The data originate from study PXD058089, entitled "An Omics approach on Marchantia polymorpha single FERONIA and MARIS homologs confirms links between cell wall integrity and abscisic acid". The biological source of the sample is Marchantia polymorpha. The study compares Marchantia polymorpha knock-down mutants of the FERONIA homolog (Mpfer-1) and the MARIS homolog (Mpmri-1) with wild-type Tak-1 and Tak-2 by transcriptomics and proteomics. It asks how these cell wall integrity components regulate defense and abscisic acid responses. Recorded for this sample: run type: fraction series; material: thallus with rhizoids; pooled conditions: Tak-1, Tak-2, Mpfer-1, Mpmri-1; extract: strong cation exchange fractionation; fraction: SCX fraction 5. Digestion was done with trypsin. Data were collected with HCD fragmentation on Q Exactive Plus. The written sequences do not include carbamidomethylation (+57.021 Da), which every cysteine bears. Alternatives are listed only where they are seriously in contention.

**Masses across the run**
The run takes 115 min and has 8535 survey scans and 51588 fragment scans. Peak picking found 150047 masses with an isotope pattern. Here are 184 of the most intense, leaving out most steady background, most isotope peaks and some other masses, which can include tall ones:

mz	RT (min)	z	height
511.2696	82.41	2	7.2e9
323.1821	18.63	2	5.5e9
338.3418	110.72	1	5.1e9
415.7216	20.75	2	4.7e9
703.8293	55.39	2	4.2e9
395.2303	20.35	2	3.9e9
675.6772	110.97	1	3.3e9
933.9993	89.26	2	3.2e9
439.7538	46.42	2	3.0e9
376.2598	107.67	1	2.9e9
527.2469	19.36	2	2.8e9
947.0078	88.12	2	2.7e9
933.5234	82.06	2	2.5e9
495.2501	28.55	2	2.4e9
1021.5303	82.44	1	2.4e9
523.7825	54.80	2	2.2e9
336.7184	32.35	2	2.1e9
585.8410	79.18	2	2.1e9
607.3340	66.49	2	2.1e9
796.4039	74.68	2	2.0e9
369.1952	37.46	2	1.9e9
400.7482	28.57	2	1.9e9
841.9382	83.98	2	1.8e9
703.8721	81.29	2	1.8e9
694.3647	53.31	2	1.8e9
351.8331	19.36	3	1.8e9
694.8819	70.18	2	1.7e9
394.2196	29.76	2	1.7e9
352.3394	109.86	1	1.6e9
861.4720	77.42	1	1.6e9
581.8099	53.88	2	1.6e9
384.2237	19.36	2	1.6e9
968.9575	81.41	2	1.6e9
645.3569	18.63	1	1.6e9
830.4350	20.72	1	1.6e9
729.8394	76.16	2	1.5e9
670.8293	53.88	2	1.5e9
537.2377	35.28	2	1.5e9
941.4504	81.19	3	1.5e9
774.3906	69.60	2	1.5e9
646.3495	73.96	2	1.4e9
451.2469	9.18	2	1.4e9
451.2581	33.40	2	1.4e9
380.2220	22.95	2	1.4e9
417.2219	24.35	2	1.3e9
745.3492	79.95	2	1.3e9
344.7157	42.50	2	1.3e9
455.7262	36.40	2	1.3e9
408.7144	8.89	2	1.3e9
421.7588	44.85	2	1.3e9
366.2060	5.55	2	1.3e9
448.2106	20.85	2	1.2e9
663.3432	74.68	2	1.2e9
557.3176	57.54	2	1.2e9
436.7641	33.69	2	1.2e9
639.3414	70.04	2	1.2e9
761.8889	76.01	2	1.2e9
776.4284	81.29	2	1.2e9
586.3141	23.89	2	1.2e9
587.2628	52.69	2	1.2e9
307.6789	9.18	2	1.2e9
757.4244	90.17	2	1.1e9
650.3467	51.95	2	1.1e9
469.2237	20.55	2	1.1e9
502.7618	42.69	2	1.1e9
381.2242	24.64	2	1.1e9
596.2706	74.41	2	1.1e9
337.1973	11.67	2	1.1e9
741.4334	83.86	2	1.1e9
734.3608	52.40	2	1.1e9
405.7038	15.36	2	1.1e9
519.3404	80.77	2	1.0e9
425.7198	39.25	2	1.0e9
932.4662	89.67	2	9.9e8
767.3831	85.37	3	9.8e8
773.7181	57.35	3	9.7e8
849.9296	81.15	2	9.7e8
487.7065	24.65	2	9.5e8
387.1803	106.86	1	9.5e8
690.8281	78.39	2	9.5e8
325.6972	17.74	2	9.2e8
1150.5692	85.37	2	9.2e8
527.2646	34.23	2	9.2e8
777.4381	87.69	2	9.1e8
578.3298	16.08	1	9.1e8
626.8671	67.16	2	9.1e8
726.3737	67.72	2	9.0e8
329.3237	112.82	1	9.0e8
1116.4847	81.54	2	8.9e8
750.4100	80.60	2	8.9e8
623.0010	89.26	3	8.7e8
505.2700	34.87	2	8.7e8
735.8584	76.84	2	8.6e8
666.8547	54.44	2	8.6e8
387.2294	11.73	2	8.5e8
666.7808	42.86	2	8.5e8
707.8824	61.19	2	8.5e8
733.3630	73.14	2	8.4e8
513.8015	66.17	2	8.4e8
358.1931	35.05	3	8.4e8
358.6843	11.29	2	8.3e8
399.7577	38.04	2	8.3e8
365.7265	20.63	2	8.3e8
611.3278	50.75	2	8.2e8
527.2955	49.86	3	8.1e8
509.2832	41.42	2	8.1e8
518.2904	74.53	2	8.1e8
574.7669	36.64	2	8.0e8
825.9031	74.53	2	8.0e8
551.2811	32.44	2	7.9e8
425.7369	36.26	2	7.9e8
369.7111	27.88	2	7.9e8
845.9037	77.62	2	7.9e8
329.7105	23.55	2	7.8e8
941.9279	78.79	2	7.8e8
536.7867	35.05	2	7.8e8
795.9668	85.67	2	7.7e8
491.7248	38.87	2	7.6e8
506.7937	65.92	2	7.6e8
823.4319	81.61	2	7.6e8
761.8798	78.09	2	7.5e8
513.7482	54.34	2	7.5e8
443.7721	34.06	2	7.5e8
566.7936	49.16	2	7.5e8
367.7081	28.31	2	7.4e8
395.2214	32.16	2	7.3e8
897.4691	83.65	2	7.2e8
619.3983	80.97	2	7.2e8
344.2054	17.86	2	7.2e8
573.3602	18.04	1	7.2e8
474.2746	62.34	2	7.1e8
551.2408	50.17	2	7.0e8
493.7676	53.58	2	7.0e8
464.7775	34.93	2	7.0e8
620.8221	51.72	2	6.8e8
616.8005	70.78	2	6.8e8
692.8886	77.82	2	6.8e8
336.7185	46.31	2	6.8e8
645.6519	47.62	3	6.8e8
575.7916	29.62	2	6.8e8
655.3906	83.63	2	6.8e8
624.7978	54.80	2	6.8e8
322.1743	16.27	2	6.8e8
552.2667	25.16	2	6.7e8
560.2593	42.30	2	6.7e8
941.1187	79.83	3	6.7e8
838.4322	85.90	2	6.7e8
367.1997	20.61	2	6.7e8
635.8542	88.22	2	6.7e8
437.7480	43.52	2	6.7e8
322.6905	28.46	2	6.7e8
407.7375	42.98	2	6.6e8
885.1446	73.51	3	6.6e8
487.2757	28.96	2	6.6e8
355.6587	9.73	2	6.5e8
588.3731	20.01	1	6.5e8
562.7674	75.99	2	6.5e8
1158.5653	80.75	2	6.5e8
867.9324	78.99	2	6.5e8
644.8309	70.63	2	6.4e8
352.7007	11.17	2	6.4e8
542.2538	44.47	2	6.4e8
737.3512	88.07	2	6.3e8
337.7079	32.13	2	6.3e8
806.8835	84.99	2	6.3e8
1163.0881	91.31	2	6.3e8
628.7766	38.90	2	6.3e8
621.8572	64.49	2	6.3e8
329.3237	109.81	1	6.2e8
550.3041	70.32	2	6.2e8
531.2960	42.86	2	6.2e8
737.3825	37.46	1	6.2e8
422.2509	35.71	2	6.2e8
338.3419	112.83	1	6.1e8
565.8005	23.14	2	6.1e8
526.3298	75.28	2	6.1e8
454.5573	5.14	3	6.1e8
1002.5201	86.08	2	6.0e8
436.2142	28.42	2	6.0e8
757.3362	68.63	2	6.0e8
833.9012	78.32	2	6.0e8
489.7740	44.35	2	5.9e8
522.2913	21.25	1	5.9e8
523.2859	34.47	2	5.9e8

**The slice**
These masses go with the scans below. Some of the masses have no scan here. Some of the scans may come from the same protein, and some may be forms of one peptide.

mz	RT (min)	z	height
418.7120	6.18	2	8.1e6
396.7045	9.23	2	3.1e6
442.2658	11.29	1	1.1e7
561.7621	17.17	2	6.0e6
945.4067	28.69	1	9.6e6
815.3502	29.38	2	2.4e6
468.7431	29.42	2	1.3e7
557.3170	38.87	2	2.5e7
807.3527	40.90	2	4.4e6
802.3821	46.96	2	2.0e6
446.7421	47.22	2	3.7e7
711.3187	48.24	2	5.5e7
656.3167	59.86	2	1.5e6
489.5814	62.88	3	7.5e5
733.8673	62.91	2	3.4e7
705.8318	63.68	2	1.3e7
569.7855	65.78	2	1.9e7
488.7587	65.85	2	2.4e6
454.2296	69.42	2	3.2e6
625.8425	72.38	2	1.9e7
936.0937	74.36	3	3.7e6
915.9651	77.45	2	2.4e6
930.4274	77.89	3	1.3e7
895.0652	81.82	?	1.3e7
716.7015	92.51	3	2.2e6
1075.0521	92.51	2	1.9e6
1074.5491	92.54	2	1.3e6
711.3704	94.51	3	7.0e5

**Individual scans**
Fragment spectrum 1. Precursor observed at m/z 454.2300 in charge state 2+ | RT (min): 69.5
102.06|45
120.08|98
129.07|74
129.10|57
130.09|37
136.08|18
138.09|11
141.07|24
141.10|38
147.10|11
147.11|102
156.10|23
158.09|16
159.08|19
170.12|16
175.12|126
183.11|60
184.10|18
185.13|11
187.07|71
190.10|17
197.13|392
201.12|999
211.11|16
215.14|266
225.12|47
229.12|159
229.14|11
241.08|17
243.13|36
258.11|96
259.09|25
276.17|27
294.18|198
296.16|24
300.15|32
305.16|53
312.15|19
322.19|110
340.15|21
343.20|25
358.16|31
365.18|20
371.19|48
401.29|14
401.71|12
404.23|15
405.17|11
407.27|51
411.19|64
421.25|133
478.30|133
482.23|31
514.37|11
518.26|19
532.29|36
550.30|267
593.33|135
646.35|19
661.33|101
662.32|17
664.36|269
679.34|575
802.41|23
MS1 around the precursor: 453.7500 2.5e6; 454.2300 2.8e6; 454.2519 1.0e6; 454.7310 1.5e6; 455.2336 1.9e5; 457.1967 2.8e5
Labelled peaks: 175.12: y1 +R; 322.19: y2 +F; 421.25: y3 +V; 550.30: y4 +E; 679.34: y5 +E; 229.12: b2 +DL; 358.16: b3 +E; 158.09: y1-NH3; 305.16: y2-NH3; 404.23: y3-NH3; 532.29: y4-H2O; 661.33: y5-H2O; 211.11: b2-H2O; 340.15: b3-H2O; 201.12: a2; 241.08: int(EE-H2O); 259.09: int(EE); 102.06: E immonium; 120.08: F immonium
Top candidate: DLEEVFR, 98%
From: L-rhamnose mutarotase (MARPO_0031s0143, A0A2R6X7V2)
Probably co-isolated: EIADALFK, 2+, precursor 453.75. Ions: 147.11: y1; 243.13: b2; 294.18: y2; 407.27: y3; 478.30: y4; 593.33: y5; 664.36: y6

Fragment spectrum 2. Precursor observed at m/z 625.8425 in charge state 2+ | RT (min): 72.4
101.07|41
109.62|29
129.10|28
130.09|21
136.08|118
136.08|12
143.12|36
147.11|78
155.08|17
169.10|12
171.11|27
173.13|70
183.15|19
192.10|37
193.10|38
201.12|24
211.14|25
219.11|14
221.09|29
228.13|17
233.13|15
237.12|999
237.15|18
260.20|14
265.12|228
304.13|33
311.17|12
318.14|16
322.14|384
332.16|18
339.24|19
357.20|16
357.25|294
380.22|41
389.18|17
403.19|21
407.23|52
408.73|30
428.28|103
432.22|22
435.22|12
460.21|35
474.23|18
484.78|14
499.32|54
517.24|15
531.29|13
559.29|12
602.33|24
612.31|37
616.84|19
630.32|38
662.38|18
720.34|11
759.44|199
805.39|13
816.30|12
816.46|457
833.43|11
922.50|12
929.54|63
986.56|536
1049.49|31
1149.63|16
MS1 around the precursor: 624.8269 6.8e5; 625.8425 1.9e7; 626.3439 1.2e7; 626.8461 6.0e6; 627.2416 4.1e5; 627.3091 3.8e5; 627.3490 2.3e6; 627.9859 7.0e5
Labelled peaks: 147.11: y1 +K; 260.20: y2 +I; 357.25: y3 +P; 428.28: y4 +A; 499.32: y5 +A; 662.38: y6 +Y; 759.44: y7 +P; 380.22: y7++; 816.46: y8 +G; 408.73: y8++; 929.54: y9 +L; 986.56: y10 +G; 1149.63: y11 +Y; 265.12: b2 +TY; 322.14: b3 +G; 435.22: b4 +L; 129.10: y1-H2O; 130.09: y1-NH3; 339.24: y3-H2O; 304.13: b3-H2O; 474.23: b5-H2O; 805.39: b8-H2O; 237.12: a2; 407.23: a4; 616.84: precursor-H2O++; 143.12: int(GL-CO); 155.08: int(GP); 169.10: int(AP); 171.11: int(GL); 183.15: int(PI-CO); 193.10: int(YG-CO); 211.14: int(PI); 221.09: int(YG); 228.13: int(GLG); 318.14: int(GPY); 332.16: int(PYA); 389.18: int(GPYA); 403.19: int(PYAA); 136.08: Y immonium
Top candidate: TYGLGPYAAPIK, 99%
From: AAA+ ATPase domain-containing protein (AXG93_4324s1190, A0A176W1N3)

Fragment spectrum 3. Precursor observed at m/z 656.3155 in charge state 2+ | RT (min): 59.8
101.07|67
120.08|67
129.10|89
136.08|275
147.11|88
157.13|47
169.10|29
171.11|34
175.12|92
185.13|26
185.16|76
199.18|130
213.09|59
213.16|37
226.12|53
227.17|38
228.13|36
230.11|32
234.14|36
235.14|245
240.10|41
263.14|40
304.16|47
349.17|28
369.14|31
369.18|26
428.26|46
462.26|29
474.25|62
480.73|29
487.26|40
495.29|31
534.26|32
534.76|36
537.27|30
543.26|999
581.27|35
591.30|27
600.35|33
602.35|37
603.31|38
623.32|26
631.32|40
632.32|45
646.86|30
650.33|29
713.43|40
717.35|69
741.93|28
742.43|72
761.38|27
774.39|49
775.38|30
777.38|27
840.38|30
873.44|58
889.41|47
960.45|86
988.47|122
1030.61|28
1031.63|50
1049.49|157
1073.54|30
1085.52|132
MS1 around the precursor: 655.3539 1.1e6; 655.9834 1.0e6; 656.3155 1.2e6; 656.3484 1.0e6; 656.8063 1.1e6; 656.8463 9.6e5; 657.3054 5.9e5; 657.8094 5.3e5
Labelled peaks: 147.11: y1 +K; 234.14: y2 +S; 349.17: y3 +D; 462.26: y4 +I; 591.30: y5 +E; 777.38: y6 +W; 1049.49: y9 +GTN; 263.14: b2 +YV; 129.10: y1-H2O; 235.14: a2; 136.08: Y immonium
Top candidate: YVGTNWEIDSK, 99%
From: L-rhamnose mutarotase (MARPO_0031s0143, A0A2R6X7V2)

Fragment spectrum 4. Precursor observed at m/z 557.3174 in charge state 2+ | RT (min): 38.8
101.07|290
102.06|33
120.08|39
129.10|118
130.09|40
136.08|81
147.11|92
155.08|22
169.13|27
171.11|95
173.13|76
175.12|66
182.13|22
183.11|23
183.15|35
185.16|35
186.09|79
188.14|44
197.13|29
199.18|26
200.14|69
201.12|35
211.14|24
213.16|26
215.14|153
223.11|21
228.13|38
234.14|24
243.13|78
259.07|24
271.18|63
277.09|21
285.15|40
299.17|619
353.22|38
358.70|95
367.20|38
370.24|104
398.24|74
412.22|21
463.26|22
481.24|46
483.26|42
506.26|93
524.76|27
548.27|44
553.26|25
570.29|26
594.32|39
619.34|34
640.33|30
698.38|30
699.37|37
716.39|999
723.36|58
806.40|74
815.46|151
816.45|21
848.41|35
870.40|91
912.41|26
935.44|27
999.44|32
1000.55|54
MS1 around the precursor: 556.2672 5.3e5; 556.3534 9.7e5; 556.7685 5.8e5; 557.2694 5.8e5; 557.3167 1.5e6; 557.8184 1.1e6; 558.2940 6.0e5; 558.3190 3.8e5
Labelled peaks: 147.11: y1 +K; 234.14: y2 +S; 506.26: y5 +SNA; 619.34: y6 +I; 716.39: y7 +P; 358.70: y7++; 815.46: y8 +V; 1000.55: y10 +GQ; 171.11: b2 +LG; 299.17: b3 +Q; 398.24: b4 +V; 129.10: y1-H2O; 130.09: y1-NH3; 698.38: y7-H2O; 699.37: y7-NH3; 463.26: y9-H2O++; 271.18: a3; 370.24: a4; 169.13: int(VP-CO); 173.13: int(IS-CO); 183.11: int(IS-H2O); 183.15: int(PI-CO); 186.09: int(GQ); 197.13: int(VP); 200.14: int(QV-CO); 201.12: int(IS); 211.14: int(PI); 228.13: int(QV); 285.15: int(GQV); 412.22: int(PISN); 483.26: int(PISNA); 570.29: int(PISNAS); 101.07: Q immonium
Top candidate: LGQVPISNASK, 99%
From: Citrate synthase (AXG93_1433s1090, A0A176WA80)

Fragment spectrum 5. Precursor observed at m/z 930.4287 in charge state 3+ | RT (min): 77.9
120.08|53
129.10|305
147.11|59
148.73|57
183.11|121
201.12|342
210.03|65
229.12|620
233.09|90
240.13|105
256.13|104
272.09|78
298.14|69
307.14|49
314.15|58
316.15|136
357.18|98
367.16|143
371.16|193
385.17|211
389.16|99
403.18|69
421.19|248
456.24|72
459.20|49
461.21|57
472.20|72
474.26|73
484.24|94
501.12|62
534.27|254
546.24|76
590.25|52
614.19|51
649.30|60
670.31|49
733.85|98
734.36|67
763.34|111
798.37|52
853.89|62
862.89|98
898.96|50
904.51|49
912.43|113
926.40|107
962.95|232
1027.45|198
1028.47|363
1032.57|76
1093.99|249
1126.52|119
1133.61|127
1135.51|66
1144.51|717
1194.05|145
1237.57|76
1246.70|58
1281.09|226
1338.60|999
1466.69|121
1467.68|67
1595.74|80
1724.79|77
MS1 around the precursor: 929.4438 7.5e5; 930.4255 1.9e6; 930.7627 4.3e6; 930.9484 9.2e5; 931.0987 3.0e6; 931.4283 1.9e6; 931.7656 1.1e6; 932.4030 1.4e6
Labelled peaks: 147.11: y1 +K; 307.14: y2 +C; 421.19: y4 +GG; 534.27: y5 +I; 649.30: y6 +D; 763.34: y7 +N; 926.40: y8 +Y; 1027.45: y9 +T; 1126.52: y10 +V; 1338.60: y12 +PD; 1466.69: y13 +K; 733.85: y13++; 1595.74: y14 +E; 798.37: y14++; 1724.79: y15 +E; 862.89: y15++; 912.43: y16++ +V; 962.95: y17++ +T; 1028.47: y18++ +M; 1093.99: y19++ +M; 1144.51: y20++ +T; 1194.05: y21++ +V; 1237.57: y22++ +S; 1281.09: y23++ +S; 229.12: b2 +ID; 316.15: b3 +S; 403.18: b4 +S; 129.10: y1-H2O; 853.89: y15-H2O++; 1135.51: y20-H2O++; 298.14: b3-H2O; 385.17: b4-H2O; 484.24: b5-H2O; 201.12: a2; 233.09: int(TM); 389.16: int(DSSV); 461.21: int(MTVE)
Top candidate: IDSSVTMMTVEEKPDVTYNDIGGCK, 99%
From: AAA+ ATPase domain-containing protein (AXG93_4324s1190, A0A176W1N3)

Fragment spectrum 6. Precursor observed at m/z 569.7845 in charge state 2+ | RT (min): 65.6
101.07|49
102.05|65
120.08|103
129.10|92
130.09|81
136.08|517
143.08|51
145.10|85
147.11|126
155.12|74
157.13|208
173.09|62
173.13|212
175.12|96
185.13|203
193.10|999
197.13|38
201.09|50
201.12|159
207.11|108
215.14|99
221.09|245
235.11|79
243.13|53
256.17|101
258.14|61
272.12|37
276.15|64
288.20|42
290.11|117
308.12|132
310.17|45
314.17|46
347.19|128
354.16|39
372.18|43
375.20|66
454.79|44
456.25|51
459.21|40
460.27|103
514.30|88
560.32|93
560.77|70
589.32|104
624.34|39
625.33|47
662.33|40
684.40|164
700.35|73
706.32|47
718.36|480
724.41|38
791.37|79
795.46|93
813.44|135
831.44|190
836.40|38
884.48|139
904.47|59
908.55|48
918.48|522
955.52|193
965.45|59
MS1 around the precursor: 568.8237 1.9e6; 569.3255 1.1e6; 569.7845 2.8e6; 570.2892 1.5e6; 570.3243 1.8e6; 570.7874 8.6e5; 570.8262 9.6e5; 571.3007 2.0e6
Labelled peaks: 147.11: y1 +K; 276.15: y2 +E; 347.19: y3 +A; 460.27: y4 +L; 589.32: y5 +E; 718.36: y6 +E; 831.44: y7 +I; 918.48: y8 +S; 221.09: b2 +GY; 308.12: b3 +S; 129.10: y1-H2O; 130.09: y1-NH3; 258.14: y2-H2O; 700.35: y6-H2O; 290.11: b3-H2O; 193.10: a2; 560.77: precursor-H2O++; 173.09: int(AE-CO); 173.13: int(SI-CO); 201.09: int(AE); 201.12: int(SI); 215.14: int(IE-CO); 243.13: int(IE); 314.17: int(ELA); 354.16: int(IEE-H2O); 372.18: int(IEE); 459.21: int(SIEE); 102.05: E immonium; 136.08: Y immonium
Top candidate: GYSIEELAEK, 99%
From: Citrate synthase (AXG93_1433s1090, A0A176WA80)
Probably co-isolated: ALAAELGPEIR, 2+, precursor 570.32. Ions: 175.12: y1; 185.13: b2; 256.17: b3; 288.20: y2; 456.25: b5; 514.30: y4; 684.40: y6; 813.44: y7; 884.48: y8; 955.52: y9

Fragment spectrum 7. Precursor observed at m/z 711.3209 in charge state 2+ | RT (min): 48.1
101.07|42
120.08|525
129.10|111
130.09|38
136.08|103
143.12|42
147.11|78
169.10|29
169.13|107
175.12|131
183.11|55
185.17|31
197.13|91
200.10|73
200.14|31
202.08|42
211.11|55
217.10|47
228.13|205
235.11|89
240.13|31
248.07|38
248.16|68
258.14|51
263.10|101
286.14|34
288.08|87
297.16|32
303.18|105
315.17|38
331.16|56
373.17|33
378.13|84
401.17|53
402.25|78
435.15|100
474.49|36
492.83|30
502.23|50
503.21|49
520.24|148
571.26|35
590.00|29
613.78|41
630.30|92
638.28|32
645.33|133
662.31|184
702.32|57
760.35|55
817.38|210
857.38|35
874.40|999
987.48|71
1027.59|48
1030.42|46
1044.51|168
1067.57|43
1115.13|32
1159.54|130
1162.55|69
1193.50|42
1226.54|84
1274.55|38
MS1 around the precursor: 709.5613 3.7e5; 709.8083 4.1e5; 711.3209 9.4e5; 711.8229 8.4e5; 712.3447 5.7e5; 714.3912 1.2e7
Labelled peaks: 175.12: y1 +R; 303.18: y2 +Q; 402.25: y3 +V; 645.33: y5 +NE; 760.35: y6 +D; 817.38: y7 +G; 874.40: y8 +G; 987.48: y9 +L; 1044.51: y10 +G; 1159.54: y11 +D; 1274.55: y12 +D; 263.10: b2 +FD; 378.13: b3 +D; 435.15: b4 +G; 857.38: y8-NH3; 571.26: y11-H2O++; 235.11: a2; 702.32: precursor-H2O++; 200.14: int(VQ-CO); 228.13: int(VQ); 286.14: int(DGL); 288.08: int(DDG); 401.17: int(DDGL); 101.07: Q immonium; 120.08: F immonium
Top candidate: FDDGLGGDNEVQR, 99%
From: AAA+ ATPase domain-containing protein (AXG93_4324s1190, A0A176W1N3)

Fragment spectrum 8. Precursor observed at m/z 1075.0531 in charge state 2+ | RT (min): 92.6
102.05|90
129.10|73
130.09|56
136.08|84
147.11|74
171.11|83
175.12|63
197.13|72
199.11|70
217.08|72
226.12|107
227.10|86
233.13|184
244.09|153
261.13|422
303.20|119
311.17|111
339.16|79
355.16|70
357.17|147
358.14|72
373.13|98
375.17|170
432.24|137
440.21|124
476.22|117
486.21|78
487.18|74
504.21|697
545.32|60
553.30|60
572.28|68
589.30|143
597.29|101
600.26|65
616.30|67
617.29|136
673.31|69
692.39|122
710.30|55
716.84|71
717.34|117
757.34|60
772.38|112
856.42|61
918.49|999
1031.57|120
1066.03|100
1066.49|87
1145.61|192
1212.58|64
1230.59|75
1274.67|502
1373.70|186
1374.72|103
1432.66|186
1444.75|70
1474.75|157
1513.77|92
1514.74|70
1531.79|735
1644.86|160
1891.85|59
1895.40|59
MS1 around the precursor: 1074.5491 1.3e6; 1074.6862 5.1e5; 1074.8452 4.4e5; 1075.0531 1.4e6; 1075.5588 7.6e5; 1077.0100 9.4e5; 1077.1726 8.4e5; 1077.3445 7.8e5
Labelled peaks: 147.11: y1 +K; 303.20: y3 +GV; 432.24: y4 +E; 545.32: y5 +I; 692.39: y6 +F; 918.49: y8 +PE; 1031.57: y9 +I; 1145.61: y10 +N; 1274.67: y11 +E; 1373.70: y12 +V; 1474.75: y13 +T; 1531.79: y14 +G; 1644.86: y15 +I; 261.13: b2 +M(+15.99)L; 375.17: b3 +N; 504.21: b4 +E; 617.29: b5 +I; 1230.59: b11; 129.10: y1-H2O; 130.09: y1-NH3; 1513.77: y14-H2O; 1514.74: y14-NH3; 197.13: b2-CH4SO; 311.17: b3-CH4SO; 358.14: b3-NH3; 440.21: b4-CH4SO; 486.21: b4-H2O; 487.18: b4-NH3; 600.26: b5-NH3; 757.34: b7-H2O; 856.42: b8-H2O; 1212.58: b11-H2O; 233.13: a2; 589.30: a5; 1066.03: precursor-NH3++; 171.11: int(IG); 199.11: int(PE-CO); 227.10: int(PE); 244.09: int(NE); 339.16: int(LNE-H2O); 357.17: int(LNE); 616.30: int(PEFIE); 102.05: E immonium
Top candidate: M(+15.99)LNEIGTVENIPEFIEGVK as its M+1 isotope, 99%
From: Citrate synthase (AXG93_1433s1090, A0A176WA80)

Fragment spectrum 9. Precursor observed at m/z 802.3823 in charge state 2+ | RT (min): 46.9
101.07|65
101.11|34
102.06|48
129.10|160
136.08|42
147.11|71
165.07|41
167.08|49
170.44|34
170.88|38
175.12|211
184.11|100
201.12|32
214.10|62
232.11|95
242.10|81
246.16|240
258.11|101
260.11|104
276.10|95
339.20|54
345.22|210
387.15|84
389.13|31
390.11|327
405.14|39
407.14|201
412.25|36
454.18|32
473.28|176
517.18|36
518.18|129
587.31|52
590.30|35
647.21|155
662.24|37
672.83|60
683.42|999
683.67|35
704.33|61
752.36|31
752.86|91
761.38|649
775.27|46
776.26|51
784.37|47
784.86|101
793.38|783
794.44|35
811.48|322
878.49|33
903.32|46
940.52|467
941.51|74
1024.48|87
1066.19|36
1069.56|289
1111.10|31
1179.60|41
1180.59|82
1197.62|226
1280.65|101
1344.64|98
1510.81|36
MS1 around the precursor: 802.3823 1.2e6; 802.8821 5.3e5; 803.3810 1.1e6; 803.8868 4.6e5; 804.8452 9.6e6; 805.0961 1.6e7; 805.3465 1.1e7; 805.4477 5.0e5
Labelled peaks: 175.12: y1 +R; 246.16: y2 +A; 345.22: y3 +V; 473.28: y4 +Q; 683.42: y6 +PL; 811.48: y7 +Q; 940.52: y8 +E; 1069.56: y9 +E; 1197.62: y10 +Q; 672.83: y11++ +M(+15.99); 260.11: b2 +QM; 407.14: b3 +M(+15.99); 1180.59: y10-NH3; 242.10: b2-H2O; 389.13: b3-H2O; 390.11: b3-NH3; 518.18: b4-NH3; 647.21: b5-NH3; 775.27: b6-H2O; 776.26: b6-NH3; 101.07: a1; 232.11: a2; 793.38: precursor-H2O++; 258.11: int(QE); 276.10: int(M(+15.99)Q); 339.20: int(QPL); 387.15: int(QEE); 405.14: int(M(+15.99)QE); 412.25: int(LQVA); 102.06: E immonium
Top candidate: QMM(+15.99)QEEQPLQVAR, 99%
From: AAA+ ATPase domain-containing protein (AXG93_4324s1190, A0A176W1N3)

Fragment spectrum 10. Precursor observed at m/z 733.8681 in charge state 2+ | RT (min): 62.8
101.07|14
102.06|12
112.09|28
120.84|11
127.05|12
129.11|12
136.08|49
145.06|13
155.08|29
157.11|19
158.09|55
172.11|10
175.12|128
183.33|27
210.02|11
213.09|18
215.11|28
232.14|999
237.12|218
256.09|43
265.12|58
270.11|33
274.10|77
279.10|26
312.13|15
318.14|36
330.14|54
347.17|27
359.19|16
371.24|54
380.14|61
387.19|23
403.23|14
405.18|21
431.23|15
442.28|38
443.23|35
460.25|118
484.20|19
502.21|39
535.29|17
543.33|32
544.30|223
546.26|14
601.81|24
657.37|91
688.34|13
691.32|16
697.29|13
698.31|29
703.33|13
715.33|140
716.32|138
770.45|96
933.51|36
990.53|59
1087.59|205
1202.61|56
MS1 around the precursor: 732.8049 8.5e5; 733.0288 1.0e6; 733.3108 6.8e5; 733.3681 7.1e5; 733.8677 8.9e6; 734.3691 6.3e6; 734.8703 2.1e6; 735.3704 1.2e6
Labelled peaks: 175.12: y1 +R; 371.24: y3 +PV; 442.28: y4 +A; 543.33: y5 +T; 657.37: y6 +N; 770.45: y7 +L; 933.51: y8 +Y; 990.53: y9 +G; 1087.59: y10 +P; 544.30: y10++; 1202.61: y11 +D; 601.81: y11++; 265.12: b2 +TY; 380.14: b3 +D; 157.11: y1-H2O; 158.09: y1-NH3; 535.29: y10-H2O++; 237.12: a2; 155.08: int(PG); 213.09: int(DP); 270.11: int(DPG); 279.10: int(YD); 318.14: int(PGY); 431.23: int(PGYL); 112.09: R-NH3 immonium; 129.11: R immonium; 136.08: Y immonium
Top candidate: TYDPGYLNTAPVR, 99%
From: Citrate synthase (AXG93_1433s1090, A0A176WA80)

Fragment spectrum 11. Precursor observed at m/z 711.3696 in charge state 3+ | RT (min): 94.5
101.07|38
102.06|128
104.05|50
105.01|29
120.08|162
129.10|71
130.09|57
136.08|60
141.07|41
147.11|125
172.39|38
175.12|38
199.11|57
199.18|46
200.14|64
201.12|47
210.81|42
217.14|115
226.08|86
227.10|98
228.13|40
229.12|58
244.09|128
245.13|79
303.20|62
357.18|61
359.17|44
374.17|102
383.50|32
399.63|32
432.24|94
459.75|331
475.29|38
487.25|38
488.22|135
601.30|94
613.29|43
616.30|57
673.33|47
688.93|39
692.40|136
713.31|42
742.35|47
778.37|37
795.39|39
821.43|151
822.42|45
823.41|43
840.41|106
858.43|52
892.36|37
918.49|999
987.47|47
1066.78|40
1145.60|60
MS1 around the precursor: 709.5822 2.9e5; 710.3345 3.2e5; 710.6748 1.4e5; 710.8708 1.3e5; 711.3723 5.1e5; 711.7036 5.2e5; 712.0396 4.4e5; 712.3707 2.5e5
Labelled peaks: 147.11: y1 +K; 303.20: y3 +GV; 432.24: y4 +E; 692.40: y6 +FI; 821.43: y7 +E; 918.49: y8 +P; 459.75: y8++; 1145.60: y10 +NI; 245.13: b2 +ML; 359.17: b3 +N; 488.22: b4 +E; 601.30: b5 +I; 858.43: b8 +GTV; 987.47: b9 +E; 129.10: y1-H2O; 130.09: y1-NH3; 742.35: b7-NH3; 840.41: b8-H2O; 217.14: a2; 199.11: int(PE-CO); 200.14: int(LN-CO); 201.12: int(TV); 226.08: int(NE-H2O); 227.10: int(PE); 228.13: int(LN); 229.12: int(VE); 244.09: int(NE); 357.18: int(LNE); 374.17: int(PEF); 487.25: int(IPEF); 616.30: int(PEFIE); 102.06: E immonium; 104.05: M immonium; 120.08: F immonium
Top candidate: MLNEIGTVENIPEFIEGVK, 99%
From: Citrate synthase (AXG93_1433s1090, A0A176WA80)

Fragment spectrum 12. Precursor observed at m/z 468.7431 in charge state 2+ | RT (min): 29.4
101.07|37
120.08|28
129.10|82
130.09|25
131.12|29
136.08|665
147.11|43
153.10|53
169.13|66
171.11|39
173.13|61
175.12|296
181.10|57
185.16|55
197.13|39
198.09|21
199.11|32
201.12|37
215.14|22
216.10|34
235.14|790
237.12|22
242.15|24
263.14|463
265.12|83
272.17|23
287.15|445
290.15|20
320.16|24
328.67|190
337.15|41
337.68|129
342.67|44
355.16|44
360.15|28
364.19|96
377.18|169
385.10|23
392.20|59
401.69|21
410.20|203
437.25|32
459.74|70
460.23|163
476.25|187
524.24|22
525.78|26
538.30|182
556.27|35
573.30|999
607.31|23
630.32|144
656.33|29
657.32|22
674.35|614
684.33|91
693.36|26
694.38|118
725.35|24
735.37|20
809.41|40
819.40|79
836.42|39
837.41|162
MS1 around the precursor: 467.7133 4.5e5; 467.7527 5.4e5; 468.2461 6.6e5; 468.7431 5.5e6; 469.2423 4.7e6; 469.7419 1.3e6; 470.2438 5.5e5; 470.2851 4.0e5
Labelled peaks: 175.12: y1 +R; 290.15: y2 +D; 377.18: y3 +S; 476.25: y4 +V; 573.30: y5 +P; 287.15: y5++; 674.35: y6 +T; 337.68: y6++; 837.41: y7 +Y; 263.14: b2 +VY; 364.19: b3 +T; 360.15: y3-NH3; 556.27: y5-NH3; 656.33: y6-H2O; 657.32: y6-NH3; 328.67: y6-H2O++; 819.40: y7-H2O; 410.20: y7-H2O++; 235.14: a2; 459.74: precursor-H2O++; 169.13: int(PV-CO); 171.11: int(TP-CO); 181.10: int(TP-H2O); 197.13: int(PV); 199.11: int(TP); 237.12: int(YT-CO); 265.12: int(YT); 136.08: Y immonium
Top candidate: VYTPVSDR, 99%
From: Citrate synthase (AXG93_1433s1090, A0A176WA80)

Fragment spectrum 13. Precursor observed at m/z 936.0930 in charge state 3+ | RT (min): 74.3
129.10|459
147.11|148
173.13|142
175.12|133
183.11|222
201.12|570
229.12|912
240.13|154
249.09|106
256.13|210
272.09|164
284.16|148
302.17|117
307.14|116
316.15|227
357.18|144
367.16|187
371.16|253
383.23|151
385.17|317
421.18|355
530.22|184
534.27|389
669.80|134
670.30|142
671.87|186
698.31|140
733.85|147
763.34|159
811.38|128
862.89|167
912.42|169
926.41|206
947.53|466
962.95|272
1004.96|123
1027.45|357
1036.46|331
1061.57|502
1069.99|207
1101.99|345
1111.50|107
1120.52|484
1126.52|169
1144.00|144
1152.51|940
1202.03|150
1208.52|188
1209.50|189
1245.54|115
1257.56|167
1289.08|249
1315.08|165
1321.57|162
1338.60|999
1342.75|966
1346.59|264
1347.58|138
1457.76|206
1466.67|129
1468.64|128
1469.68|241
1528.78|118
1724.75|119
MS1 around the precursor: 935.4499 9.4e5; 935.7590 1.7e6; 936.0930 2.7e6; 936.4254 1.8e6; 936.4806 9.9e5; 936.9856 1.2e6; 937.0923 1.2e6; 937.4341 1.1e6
Labelled peaks: 147.11: y1 +K; 307.14: y2 +C; 421.18: y4 +GG; 534.27: y5 +I; 763.34: y7 +ND; 926.41: y8 +Y; 1027.45: y9 +T; 1126.52: y10 +V; 1338.60: y12 +PD; 669.80: y12++; 733.85: y13++ +K; 862.89: y15++ +EE; 912.42: y16++ +V; 962.95: y17++ +T; 1036.46: y18++ +M(+15.99); 1101.99: y19++ +M; 1152.51: y20++ +T; 1202.03: y21++ +V; 1289.08: y23++ +SS; 1346.59: y24++ +D; 229.12: b2 +ID; 316.15: b3 +S; 129.10: y1-H2O; 1120.52: y20-CH4SO++; 1144.00: y20-NH3++; 385.17: b4-H2O; 1321.57: b12-H2O; 1069.99: b19-H2O++; 201.12: a2; 249.09: int(M(+15.99)T); 670.30: y12++ iso1
Top candidate: IDSSVTMM(+15.99)TVEEKPDVTYNDIGGCK as its M+1 isotope, 90%; or IDSSVTM(+15.99)MTVEEKPDVTYNDIGGCK as its M+1 isotope, 10%
From: AAA+ ATPase domain-containing protein (AXG93_4324s1190, A0A176W1N3)

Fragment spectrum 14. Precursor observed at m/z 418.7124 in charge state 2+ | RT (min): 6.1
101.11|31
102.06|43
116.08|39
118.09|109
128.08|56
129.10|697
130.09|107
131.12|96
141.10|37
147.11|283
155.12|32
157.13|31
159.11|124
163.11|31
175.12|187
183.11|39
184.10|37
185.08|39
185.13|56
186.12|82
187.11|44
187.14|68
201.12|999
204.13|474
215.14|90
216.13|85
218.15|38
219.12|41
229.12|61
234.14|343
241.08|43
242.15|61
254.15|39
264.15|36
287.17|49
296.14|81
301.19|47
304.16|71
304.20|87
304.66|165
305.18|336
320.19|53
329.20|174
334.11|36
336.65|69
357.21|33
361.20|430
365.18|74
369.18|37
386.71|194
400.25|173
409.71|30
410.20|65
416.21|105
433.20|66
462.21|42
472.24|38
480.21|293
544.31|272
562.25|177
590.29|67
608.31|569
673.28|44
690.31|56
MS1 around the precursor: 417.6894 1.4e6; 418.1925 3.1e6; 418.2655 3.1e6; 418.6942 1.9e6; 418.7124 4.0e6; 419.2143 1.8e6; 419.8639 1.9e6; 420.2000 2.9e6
Labelled peaks: 147.11: y1 +K; 218.15: y2 +A; 365.18: y3 +M(+15.99); 480.21: y4 +D; 608.31: y5 +K; 304.66: y5++; 361.20: y6++ +I; 229.12: b2 +DI; 357.21: b3 +K; 472.24: b4 +D; 690.31: b6 +M(+15.99)A; 129.10: y1-H2O; 130.09: y1-NH3; 301.19: y3-CH4SO; 416.21: y4-CH4SO; 462.21: y4-H2O; 544.31: y5-CH4SO; 590.29: y5-H2O; 296.14: y5-NH3++; 329.20: y6-CH4SO++; 673.28: b6-NH3; 336.65: b6-H2O++; 201.12: a2; 386.71: precursor-CH4SO++; 409.71: precursor-H2O++; 410.20: precursor-NH3++; 334.11: int(DM(+15.99)A); 101.11: K immonium
Top candidate: DIKDM(+15.99)AK, 99%
From: AAA+ ATPase domain-containing protein (AXG93_4324s1190, A0A176W1N3)

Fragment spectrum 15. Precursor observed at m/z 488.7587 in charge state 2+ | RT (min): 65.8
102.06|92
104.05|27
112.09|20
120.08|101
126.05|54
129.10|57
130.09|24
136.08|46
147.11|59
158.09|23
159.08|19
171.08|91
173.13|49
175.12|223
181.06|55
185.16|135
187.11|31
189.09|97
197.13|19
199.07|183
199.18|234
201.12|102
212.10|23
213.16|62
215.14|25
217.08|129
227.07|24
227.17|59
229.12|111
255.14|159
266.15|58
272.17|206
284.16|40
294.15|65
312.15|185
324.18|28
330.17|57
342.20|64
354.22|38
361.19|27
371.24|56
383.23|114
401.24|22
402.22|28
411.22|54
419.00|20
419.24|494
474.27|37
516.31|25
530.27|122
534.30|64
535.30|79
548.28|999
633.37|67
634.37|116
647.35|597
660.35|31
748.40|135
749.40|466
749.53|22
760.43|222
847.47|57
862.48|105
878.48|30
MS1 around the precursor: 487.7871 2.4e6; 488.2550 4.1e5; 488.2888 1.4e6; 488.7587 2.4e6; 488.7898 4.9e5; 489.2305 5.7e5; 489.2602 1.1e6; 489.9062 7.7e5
Labelled peaks: 175.12: y1 +R; 272.17: y2 +P; 419.24: y3 +F; 548.28: y4 +E; 647.35: y5 +V; 324.18: y5++; 760.43: y6 +L; 847.47: y7 +S; 217.08: b2 +ES; 330.17: b3 +L; 158.09: y1-NH3; 255.14: y2-NH3; 402.22: y3-NH3; 530.27: y4-H2O; 199.07: b2-H2O; 312.15: b3-H2O; 411.22: b4-H2O; 102.06: a1; 189.09: a2; 173.13: int(SL-CO); 185.16: int(LV-CO); 201.12: int(SL); 213.16: int(LV); 229.12: int(VE); 342.20: int(LVE); 112.09: R-NH3 immonium; 120.08: F immonium
Top candidate: ESLVEFPR, 99%
From: C3H1-type domain-containing protein (MARPO_0031s0160, A0A2R6X7V9)

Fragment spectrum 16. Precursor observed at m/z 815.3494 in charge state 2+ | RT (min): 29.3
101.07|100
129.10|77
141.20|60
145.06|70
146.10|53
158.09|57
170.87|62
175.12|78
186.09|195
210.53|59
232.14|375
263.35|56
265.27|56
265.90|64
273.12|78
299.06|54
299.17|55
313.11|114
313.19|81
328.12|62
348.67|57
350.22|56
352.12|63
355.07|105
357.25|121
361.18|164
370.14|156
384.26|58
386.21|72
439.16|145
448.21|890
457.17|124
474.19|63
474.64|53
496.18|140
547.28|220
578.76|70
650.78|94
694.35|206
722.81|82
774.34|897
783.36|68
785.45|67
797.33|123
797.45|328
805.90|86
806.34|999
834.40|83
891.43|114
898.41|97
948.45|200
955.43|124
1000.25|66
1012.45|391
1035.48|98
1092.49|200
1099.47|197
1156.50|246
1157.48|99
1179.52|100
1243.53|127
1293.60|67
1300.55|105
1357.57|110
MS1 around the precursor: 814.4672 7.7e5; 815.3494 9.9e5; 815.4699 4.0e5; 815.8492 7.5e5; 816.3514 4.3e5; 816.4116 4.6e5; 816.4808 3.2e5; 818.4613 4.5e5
Labelled peaks: 175.12: y1 +R; 232.14: y2 +G; 361.18: y3 +E; 448.21: y4 +S; 547.28: y5 +V; 694.35: y6 +F; 898.41: y8 +GM(+15.99); 955.43: y9 +G; 1012.45: y10 +G; 1099.47: y11 +S; 1156.50: y12 +G; 578.76: y12++; 1243.53: y13 +S; 1300.55: y14 +G; 650.78: y14++; 1357.57: y15 +G; 722.81: y16++ +S; 186.09: b2 +QG; 273.12: b3 +S; 474.19: b6 +GGS; 834.40: y8-CH4SO; 891.43: y9-CH4SO; 948.45: y10-CH4SO; 1035.48: y11-CH4SO; 313.11: b4-NH3; 370.14: b5-NH3; 457.17: b6-NH3; 101.07: a1; 158.09: a2; 806.34: precursor-H2O++; 145.06: int(GS)
Top candidate: QGSGGSGSGGGM(+15.99)FVSEGR, 99%
From: C3H1-type domain-containing protein (MARPO_0031s0160, A0A2R6X7V9)

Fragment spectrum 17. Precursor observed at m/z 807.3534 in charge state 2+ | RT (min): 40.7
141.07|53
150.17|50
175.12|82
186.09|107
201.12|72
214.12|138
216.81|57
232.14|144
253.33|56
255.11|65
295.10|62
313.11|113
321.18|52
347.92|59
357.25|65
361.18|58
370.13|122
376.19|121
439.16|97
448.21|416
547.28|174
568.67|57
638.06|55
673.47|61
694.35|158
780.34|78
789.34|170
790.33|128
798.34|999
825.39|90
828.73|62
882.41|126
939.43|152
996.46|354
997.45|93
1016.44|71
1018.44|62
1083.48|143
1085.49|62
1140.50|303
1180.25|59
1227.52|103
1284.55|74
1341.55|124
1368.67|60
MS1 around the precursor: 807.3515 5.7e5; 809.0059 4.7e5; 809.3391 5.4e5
Compared with scan 16, the neutral mass is about 15.99 Da lighter. The peaks in common include scan 16's b2, y1, y2, y3, y4, y5 and y6. Moved by the same mass: that scan's y8 to 882.41, y9 to 939.43, y10 to 996.46, y11 to 1083.48, y12 to 1140.50.
Labelled peaks: 175.12: y1 +R; 232.14: y2 +G; 361.18: y3 +E; 448.21: y4 +S; 547.28: y5 +V; 694.35: y6 +F; 825.39: y7 +M; 882.41: y8 +G; 939.43: y9 +G; 996.46: y10 +G; 1083.48: y11 +S; 1140.50: y12 +G; 1227.52: y13 +S; 1284.55: y14 +G; 186.09: b2 +QG; 255.11: b3-H2O; 313.11: b4-NH3; 370.13: b5-NH3; 798.34: precursor-H2O++
Top candidate: QGSGGSGSGGGMFVSEGR, 99%
From: C3H1-type domain-containing protein (MARPO_0031s0160, A0A2R6X7V9)

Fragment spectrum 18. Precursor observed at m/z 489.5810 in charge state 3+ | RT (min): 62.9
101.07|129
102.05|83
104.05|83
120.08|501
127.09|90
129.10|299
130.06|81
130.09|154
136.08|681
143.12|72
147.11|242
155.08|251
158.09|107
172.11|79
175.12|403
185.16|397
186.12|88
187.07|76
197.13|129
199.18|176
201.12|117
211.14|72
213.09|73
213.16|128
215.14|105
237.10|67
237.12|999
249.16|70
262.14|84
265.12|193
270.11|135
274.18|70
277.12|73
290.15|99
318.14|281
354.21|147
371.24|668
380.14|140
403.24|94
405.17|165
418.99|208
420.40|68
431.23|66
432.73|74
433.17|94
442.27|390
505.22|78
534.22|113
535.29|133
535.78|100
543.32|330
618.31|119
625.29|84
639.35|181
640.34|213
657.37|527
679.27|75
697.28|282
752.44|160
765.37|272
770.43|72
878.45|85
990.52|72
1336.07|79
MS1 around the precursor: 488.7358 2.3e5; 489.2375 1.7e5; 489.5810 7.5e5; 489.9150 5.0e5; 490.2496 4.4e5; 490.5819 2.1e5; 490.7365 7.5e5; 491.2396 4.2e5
Same neutral mass as scan 10, at another charge and at about the same time. Shared peaks include scan 10's b2, b3, y1, y3, y4, y5, y6 and y9.
Labelled peaks: 175.12: y1 +R; 274.18: y2 +V; 371.24: y3 +P; 186.12: y3++; 442.27: y4 +A; 543.32: y5 +T; 657.37: y6 +N; 990.52: y9 +GYL; 265.12: b2 +TY; 380.14: b3 +D; 534.22: b5 +PG; 697.28: b6 +Y; 158.09: y1-NH3; 354.21: y3-NH3; 639.35: y6-H2O; 640.34: y6-NH3; 752.44: y7-H2O; 535.29: y10-H2O++; 535.78: y10-NH3++; 679.27: b6-H2O; 237.12: a2; 127.09: int(PG-CO); 155.08: int(PG); 197.13: int(PV); 213.09: int(DP); 270.11: int(DPG); 318.14: int(PGY); 431.23: int(PGYL); 433.17: int(YDPG); 136.08: Y immonium
Top candidate: TYDPGYLNTAPVR, 99%
From: Citrate synthase (AXG93_1433s1090, A0A176WA80)

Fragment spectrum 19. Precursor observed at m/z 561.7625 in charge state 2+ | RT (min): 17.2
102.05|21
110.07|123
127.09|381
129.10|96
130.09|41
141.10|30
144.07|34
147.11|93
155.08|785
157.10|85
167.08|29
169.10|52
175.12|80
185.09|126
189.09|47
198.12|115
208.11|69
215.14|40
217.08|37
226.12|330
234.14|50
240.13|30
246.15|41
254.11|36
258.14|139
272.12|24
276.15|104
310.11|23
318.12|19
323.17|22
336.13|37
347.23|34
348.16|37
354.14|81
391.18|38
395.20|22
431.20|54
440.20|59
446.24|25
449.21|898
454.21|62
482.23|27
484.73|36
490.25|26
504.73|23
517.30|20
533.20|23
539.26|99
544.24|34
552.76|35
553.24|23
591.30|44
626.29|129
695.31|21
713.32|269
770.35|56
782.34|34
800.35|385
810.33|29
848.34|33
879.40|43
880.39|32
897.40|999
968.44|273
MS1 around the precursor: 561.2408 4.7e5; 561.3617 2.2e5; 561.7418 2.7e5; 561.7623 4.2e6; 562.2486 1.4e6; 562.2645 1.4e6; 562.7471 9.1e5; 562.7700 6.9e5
Labelled peaks: 175.12: y1 +R; 395.20: y3 +GY; 482.23: y4 +S; 539.26: y5 +G; 626.29: y6 +S; 713.32: y7 +S; 800.35: y8 +S; 897.40: y9 +P; 449.21: y9++; 968.44: y10 +A; 484.73: y10++; 155.08: b2 +GP; 226.12: b3 +A; 323.17: b4 +P; 695.31: y7-H2O; 348.16: y7-H2O++; 782.34: y8-H2O; 879.40: y9-H2O; 440.20: y9-H2O++; 208.11: b3-H2O; 127.09: a2; 198.12: a3; 552.76: precursor-H2O++; 553.24: precursor-NH3++; 141.10: int(PA-CO); 157.10: int(PS-CO); 167.08: int(PS-H2O); 169.10: int(PA); 185.09: int(PS); 254.11: int(PSS-H2O); 272.12: int(PSS)
Top candidate: GPAPSSSGSGYR, 99%
From: C3H1-type domain-containing protein (MARPO_0031s0160, A0A2R6X7V9)

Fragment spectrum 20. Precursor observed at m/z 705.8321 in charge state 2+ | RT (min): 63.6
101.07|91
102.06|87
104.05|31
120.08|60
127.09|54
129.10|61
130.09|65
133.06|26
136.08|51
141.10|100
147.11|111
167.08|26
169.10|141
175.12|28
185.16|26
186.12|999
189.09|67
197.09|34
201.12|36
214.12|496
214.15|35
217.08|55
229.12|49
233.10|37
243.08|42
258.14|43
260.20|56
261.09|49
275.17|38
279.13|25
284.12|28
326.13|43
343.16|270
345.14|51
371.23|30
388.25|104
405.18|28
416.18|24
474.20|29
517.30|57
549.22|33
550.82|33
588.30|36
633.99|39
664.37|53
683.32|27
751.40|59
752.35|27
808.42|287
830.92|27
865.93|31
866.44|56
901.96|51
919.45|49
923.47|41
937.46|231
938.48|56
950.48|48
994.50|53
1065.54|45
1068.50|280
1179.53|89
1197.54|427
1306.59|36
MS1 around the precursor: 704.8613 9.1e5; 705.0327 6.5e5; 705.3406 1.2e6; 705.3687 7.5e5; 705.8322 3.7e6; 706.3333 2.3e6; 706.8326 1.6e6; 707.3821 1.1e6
Labelled peaks: 147.11: y1 +K; 260.20: y2 +I; 388.25: y3 +Q; 517.30: y4 +E; 664.37: y5 +F; 751.40: y6 +S; 808.42: y7 +G; 937.46: y8 +E; 1068.50: y9 +M; 1197.54: y10 +E; 214.12: b2 +NV; 343.16: b3 +E; 474.20: b4 +M; 129.10: y1-H2O; 130.09: y1-NH3; 371.23: y3-NH3; 919.45: y8-H2O; 1179.53: y10-H2O; 197.09: b2-NH3; 326.13: b3-NH3; 186.12: a2; 201.12: int(VE-CO); 229.12: int(VE); 233.10: int(EM-CO); 243.08: int(EM-H2O); 261.09: int(EM); 405.18: int(FEQ); 101.07: Q immonium; 102.06: E immonium; 104.05: M immonium; 120.08: F immonium
Top candidate: NVEMEGSFEQIK, 99%
From: C3H1-type domain-containing protein (MARPO_0031s0160, A0A2R6X7V9)

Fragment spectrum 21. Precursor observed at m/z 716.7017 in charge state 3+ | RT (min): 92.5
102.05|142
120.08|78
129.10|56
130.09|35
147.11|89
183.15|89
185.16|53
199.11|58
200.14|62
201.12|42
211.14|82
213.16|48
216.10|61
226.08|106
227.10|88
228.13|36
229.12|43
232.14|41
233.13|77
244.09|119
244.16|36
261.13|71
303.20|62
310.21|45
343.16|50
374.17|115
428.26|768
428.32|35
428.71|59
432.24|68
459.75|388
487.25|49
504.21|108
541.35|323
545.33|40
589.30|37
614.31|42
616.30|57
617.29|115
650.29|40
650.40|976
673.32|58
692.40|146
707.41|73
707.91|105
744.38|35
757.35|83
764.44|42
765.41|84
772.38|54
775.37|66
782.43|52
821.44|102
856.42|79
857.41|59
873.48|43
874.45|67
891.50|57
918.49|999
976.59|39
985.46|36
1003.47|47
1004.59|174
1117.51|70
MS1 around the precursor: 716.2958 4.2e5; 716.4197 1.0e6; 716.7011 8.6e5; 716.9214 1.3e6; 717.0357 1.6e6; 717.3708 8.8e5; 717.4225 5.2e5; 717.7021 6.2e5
Against scan 11, this peptide measures about 16.00 Da heavier. Recurring here: scan 11's y1, y3, y4, y6, y7, y8 and y8++. Shifted by that mass: that scan's b2 to 261.13, b4 to 504.21, b5 to 617.29, b9 to 1003.47.
Labelled peaks: 147.11: y1 +K; 303.20: y3 +GV; 432.24: y4 +E; 545.33: y5 +I; 692.40: y6 +F; 821.44: y7 +E; 918.49: y8 +P; 459.75: y8++; 261.13: b2 +M(+15.99)L; 504.21: b4 +NE; 617.29: b5 +I; 775.37: b7 +GT; 1003.47: b9 +VE; 1117.51: b10 +N; 129.10: y1-H2O; 130.09: y1-NH3; 757.35: b7-H2O; 856.42: b8-H2O; 857.41: b8-NH3; 985.46: b9-H2O; 233.13: a2; 589.30: a5; 343.16: int(VEN); 374.17: int(PEF); 487.25: int(IPEF); 616.30: int(PEFIE); 673.32: int(PEFIEG); 102.05: E immonium; 120.08: F immonium
Top candidate: M(+15.99)LNEIGTVENIPEFIEGVK, 99%
From: Citrate synthase (AXG93_1433s1090, A0A176WA80)

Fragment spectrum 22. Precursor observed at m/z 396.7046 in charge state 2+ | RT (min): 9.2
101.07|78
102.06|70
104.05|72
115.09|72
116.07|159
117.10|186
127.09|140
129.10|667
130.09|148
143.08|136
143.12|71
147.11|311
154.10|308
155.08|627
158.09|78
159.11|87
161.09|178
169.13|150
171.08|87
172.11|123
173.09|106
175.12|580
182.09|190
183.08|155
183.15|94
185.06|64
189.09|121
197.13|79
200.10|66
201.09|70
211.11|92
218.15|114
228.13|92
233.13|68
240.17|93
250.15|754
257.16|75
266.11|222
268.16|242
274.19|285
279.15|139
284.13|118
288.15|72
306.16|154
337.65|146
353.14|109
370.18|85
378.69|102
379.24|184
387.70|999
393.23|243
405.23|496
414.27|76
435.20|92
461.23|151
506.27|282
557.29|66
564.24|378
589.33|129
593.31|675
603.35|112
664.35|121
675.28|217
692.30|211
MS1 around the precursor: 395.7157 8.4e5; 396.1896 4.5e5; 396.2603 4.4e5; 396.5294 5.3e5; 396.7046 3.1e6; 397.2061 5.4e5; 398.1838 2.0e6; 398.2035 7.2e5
Labelled peaks: 175.12: y1 +R; 274.19: y2 +V; 405.23: y3 +M; 506.27: y4 +T; 593.31: y5 +S; 664.35: y6 +A; 200.10: b2 +QA; 158.09: y1-NH3; 257.16: y2-NH3; 288.15: y5-H2O++; 182.09: b2-H2O; 183.08: b2-NH3; 101.07: a1; 172.11: a2; 387.70: precursor-H2O++; 104.05: M immonium
Top candidate: QASTMVR, 99%
From: C3H1-type domain-containing protein (MARPO_0031s0160, A0A2R6X7V9)

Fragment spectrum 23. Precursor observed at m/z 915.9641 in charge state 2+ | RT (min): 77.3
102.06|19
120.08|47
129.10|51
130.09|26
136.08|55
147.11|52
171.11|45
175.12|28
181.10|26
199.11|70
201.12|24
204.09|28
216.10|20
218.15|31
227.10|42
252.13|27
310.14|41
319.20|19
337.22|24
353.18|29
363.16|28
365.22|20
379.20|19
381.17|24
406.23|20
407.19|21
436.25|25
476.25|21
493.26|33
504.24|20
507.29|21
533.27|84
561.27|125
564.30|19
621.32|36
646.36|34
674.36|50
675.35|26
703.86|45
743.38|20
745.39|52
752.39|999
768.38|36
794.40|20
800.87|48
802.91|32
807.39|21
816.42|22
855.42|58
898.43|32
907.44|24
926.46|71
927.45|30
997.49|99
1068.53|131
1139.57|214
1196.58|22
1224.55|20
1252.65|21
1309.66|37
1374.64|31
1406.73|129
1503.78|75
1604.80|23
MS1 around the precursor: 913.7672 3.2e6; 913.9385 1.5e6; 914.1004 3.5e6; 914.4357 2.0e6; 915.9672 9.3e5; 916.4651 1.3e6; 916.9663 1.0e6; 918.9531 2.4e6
Labelled peaks: 147.11: y1 +K; 218.15: y2 +A; 319.20: y3 +T; 406.23: y4 +S; 493.26: y5 +S; 564.30: y6 +A; 621.32: y7 +G; 768.38: y8 +F; 855.42: y9 +S; 926.46: y10 +A; 997.49: y11 +A; 1068.53: y12 +A; 1139.57: y13 +A; 1252.65: y14 +L; 1309.66: y15 +G; 1406.73: y16 +P; 703.86: y16++; 1503.78: y17 +P; 752.39: y17++; 1604.80: y18 +T; 802.91: y18++; 227.10: b2 +EP; 129.10: y1-H2O; 130.09: y1-NH3; 201.12: y2-NH3; 743.38: y17-H2O++; 794.40: y18-NH3++; 310.14: b3-H2O; 407.19: b4-H2O; 504.24: b5-H2O; 561.27: b6-H2O; 674.36: b7-H2O; 745.39: b8-H2O; 816.42: b9-H2O; 102.06: a1; 199.11: a2; 907.44: precursor-NH3++; 171.11: int(GL); 216.10: int(GAS); 252.13: int(PPG); 353.18: int(TPPG); 363.16: int(ASFG); 365.22: int(PPGL); 436.25: int(PPGLA); 507.29: int(PPGLAA); 120.08: F immonium
Top candidate: EPTPPGLAAAASFGASSTAK, 99%
From: C3H1-type domain-containing protein (MARPO_0031s0160, A0A2R6X7V9)

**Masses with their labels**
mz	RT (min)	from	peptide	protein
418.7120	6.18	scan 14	DIKDM(+15.99)AK	AAA+ ATPase domain-containing protein (A0A176W1N3)
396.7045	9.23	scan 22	QASTMVR	C3H1-type domain-containing protein (A0A2R6X7V9)
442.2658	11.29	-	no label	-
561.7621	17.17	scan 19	GPAPSSSGSGYR	C3H1-type domain-containing protein (A0A2R6X7V9)
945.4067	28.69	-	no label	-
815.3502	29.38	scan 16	QGSGGSGSGGGM(+15.99)FVSEGR	C3H1-type domain-containing protein (A0A2R6X7V9)
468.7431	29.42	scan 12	VYTPVSDR	Citrate synthase (A0A176WA80)
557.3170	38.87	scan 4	LGQVPISNASK	Citrate synthase (A0A176WA80)
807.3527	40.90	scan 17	QGSGGSGSGGGMFVSEGR	C3H1-type domain-containing protein (A0A2R6X7V9)
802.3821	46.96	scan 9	QMM(+15.99)QEEQPLQVAR	AAA+ ATPase domain-containing protein (A0A176W1N3)
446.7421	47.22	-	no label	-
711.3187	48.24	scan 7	FDDGLGGDNEVQR	AAA+ ATPase domain-containing protein (A0A176W1N3)
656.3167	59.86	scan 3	YVGTNWEIDSK	L-rhamnose mutarotase (A0A2R6X7V2)
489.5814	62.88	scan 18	TYDPGYLNTAPVR	Citrate synthase (A0A176WA80)
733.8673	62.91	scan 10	TYDPGYLNTAPVR	Citrate synthase (A0A176WA80)
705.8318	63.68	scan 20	NVEMEGSFEQIK	C3H1-type domain-containing protein (A0A2R6X7V9)
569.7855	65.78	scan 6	GYSIEELAEK	Citrate synthase (A0A176WA80)
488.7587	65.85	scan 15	ESLVEFPR	C3H1-type domain-containing protein (A0A2R6X7V9)
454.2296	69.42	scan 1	DLEEVFR	L-rhamnose mutarotase (A0A2R6X7V2)
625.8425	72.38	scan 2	TYGLGPYAAPIK	AAA+ ATPase domain-containing protein (A0A176W1N3)
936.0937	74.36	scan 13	IDSSVTMM(+15.99)TVEEKPDVTYNDIGGCK as its M+1 isotope (site uncertain)	AAA+ ATPase domain-containing protein (A0A176W1N3)
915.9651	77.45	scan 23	EPTPPGLAAAASFGASSTAK	C3H1-type domain-containing protein (A0A2R6X7V9)
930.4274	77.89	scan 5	IDSSVTMMTVEEKPDVTYNDIGGCK	AAA+ ATPase domain-containing protein (A0A176W1N3)
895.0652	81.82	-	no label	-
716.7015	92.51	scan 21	M(+15.99)LNEIGTVENIPEFIEGVK	Citrate synthase (A0A176WA80)
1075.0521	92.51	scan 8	M(+15.99)LNEIGTVENIPEFIEGVK as its M+1 isotope	Citrate synthase (A0A176WA80)
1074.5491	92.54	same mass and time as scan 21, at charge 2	M(+15.99)LNEIGTVENIPEFIEGVK	Citrate synthase (A0A176WA80)
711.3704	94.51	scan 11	MLNEIGTVENIPEFIEGVK	Citrate synthase (A0A176WA80)

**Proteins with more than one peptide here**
- Scans 1 and 3: 2 peptides of L-rhamnose mutarotase (MARPO_0031s0143, A0A2R6X7V2). These scans cover residues 145-155 and 193-199 of its 204 residues.
- Scans 2, 5, 7, 9, 13 and 14: 5 peptides of AAA+ ATPase domain-containing protein (AXG93_4324s1190, A0A176W1N3). These scans cover residues 28-39, 44-50, 78-90, 150-174 and 278-290 of its 426 residues.
- Scans 4, 6, 8, 10, 11, 12, 18 and 21: 5 peptides of Citrate synthase (AXG93_1433s1090, A0A176WA80). These scans cover residues 96-108, 125-134, 346-364, 489-496 and 507-517 of its 528 residues.
- Scans 15, 16, 17, 19, 20, 22 and 23: 6 peptides of C3H1-type domain-containing protein (MARPO_0031s0160, A0A2R6X7V9). These scans cover residues 224-231, 234-263, 301-320 and 363-381 of its 437 residues.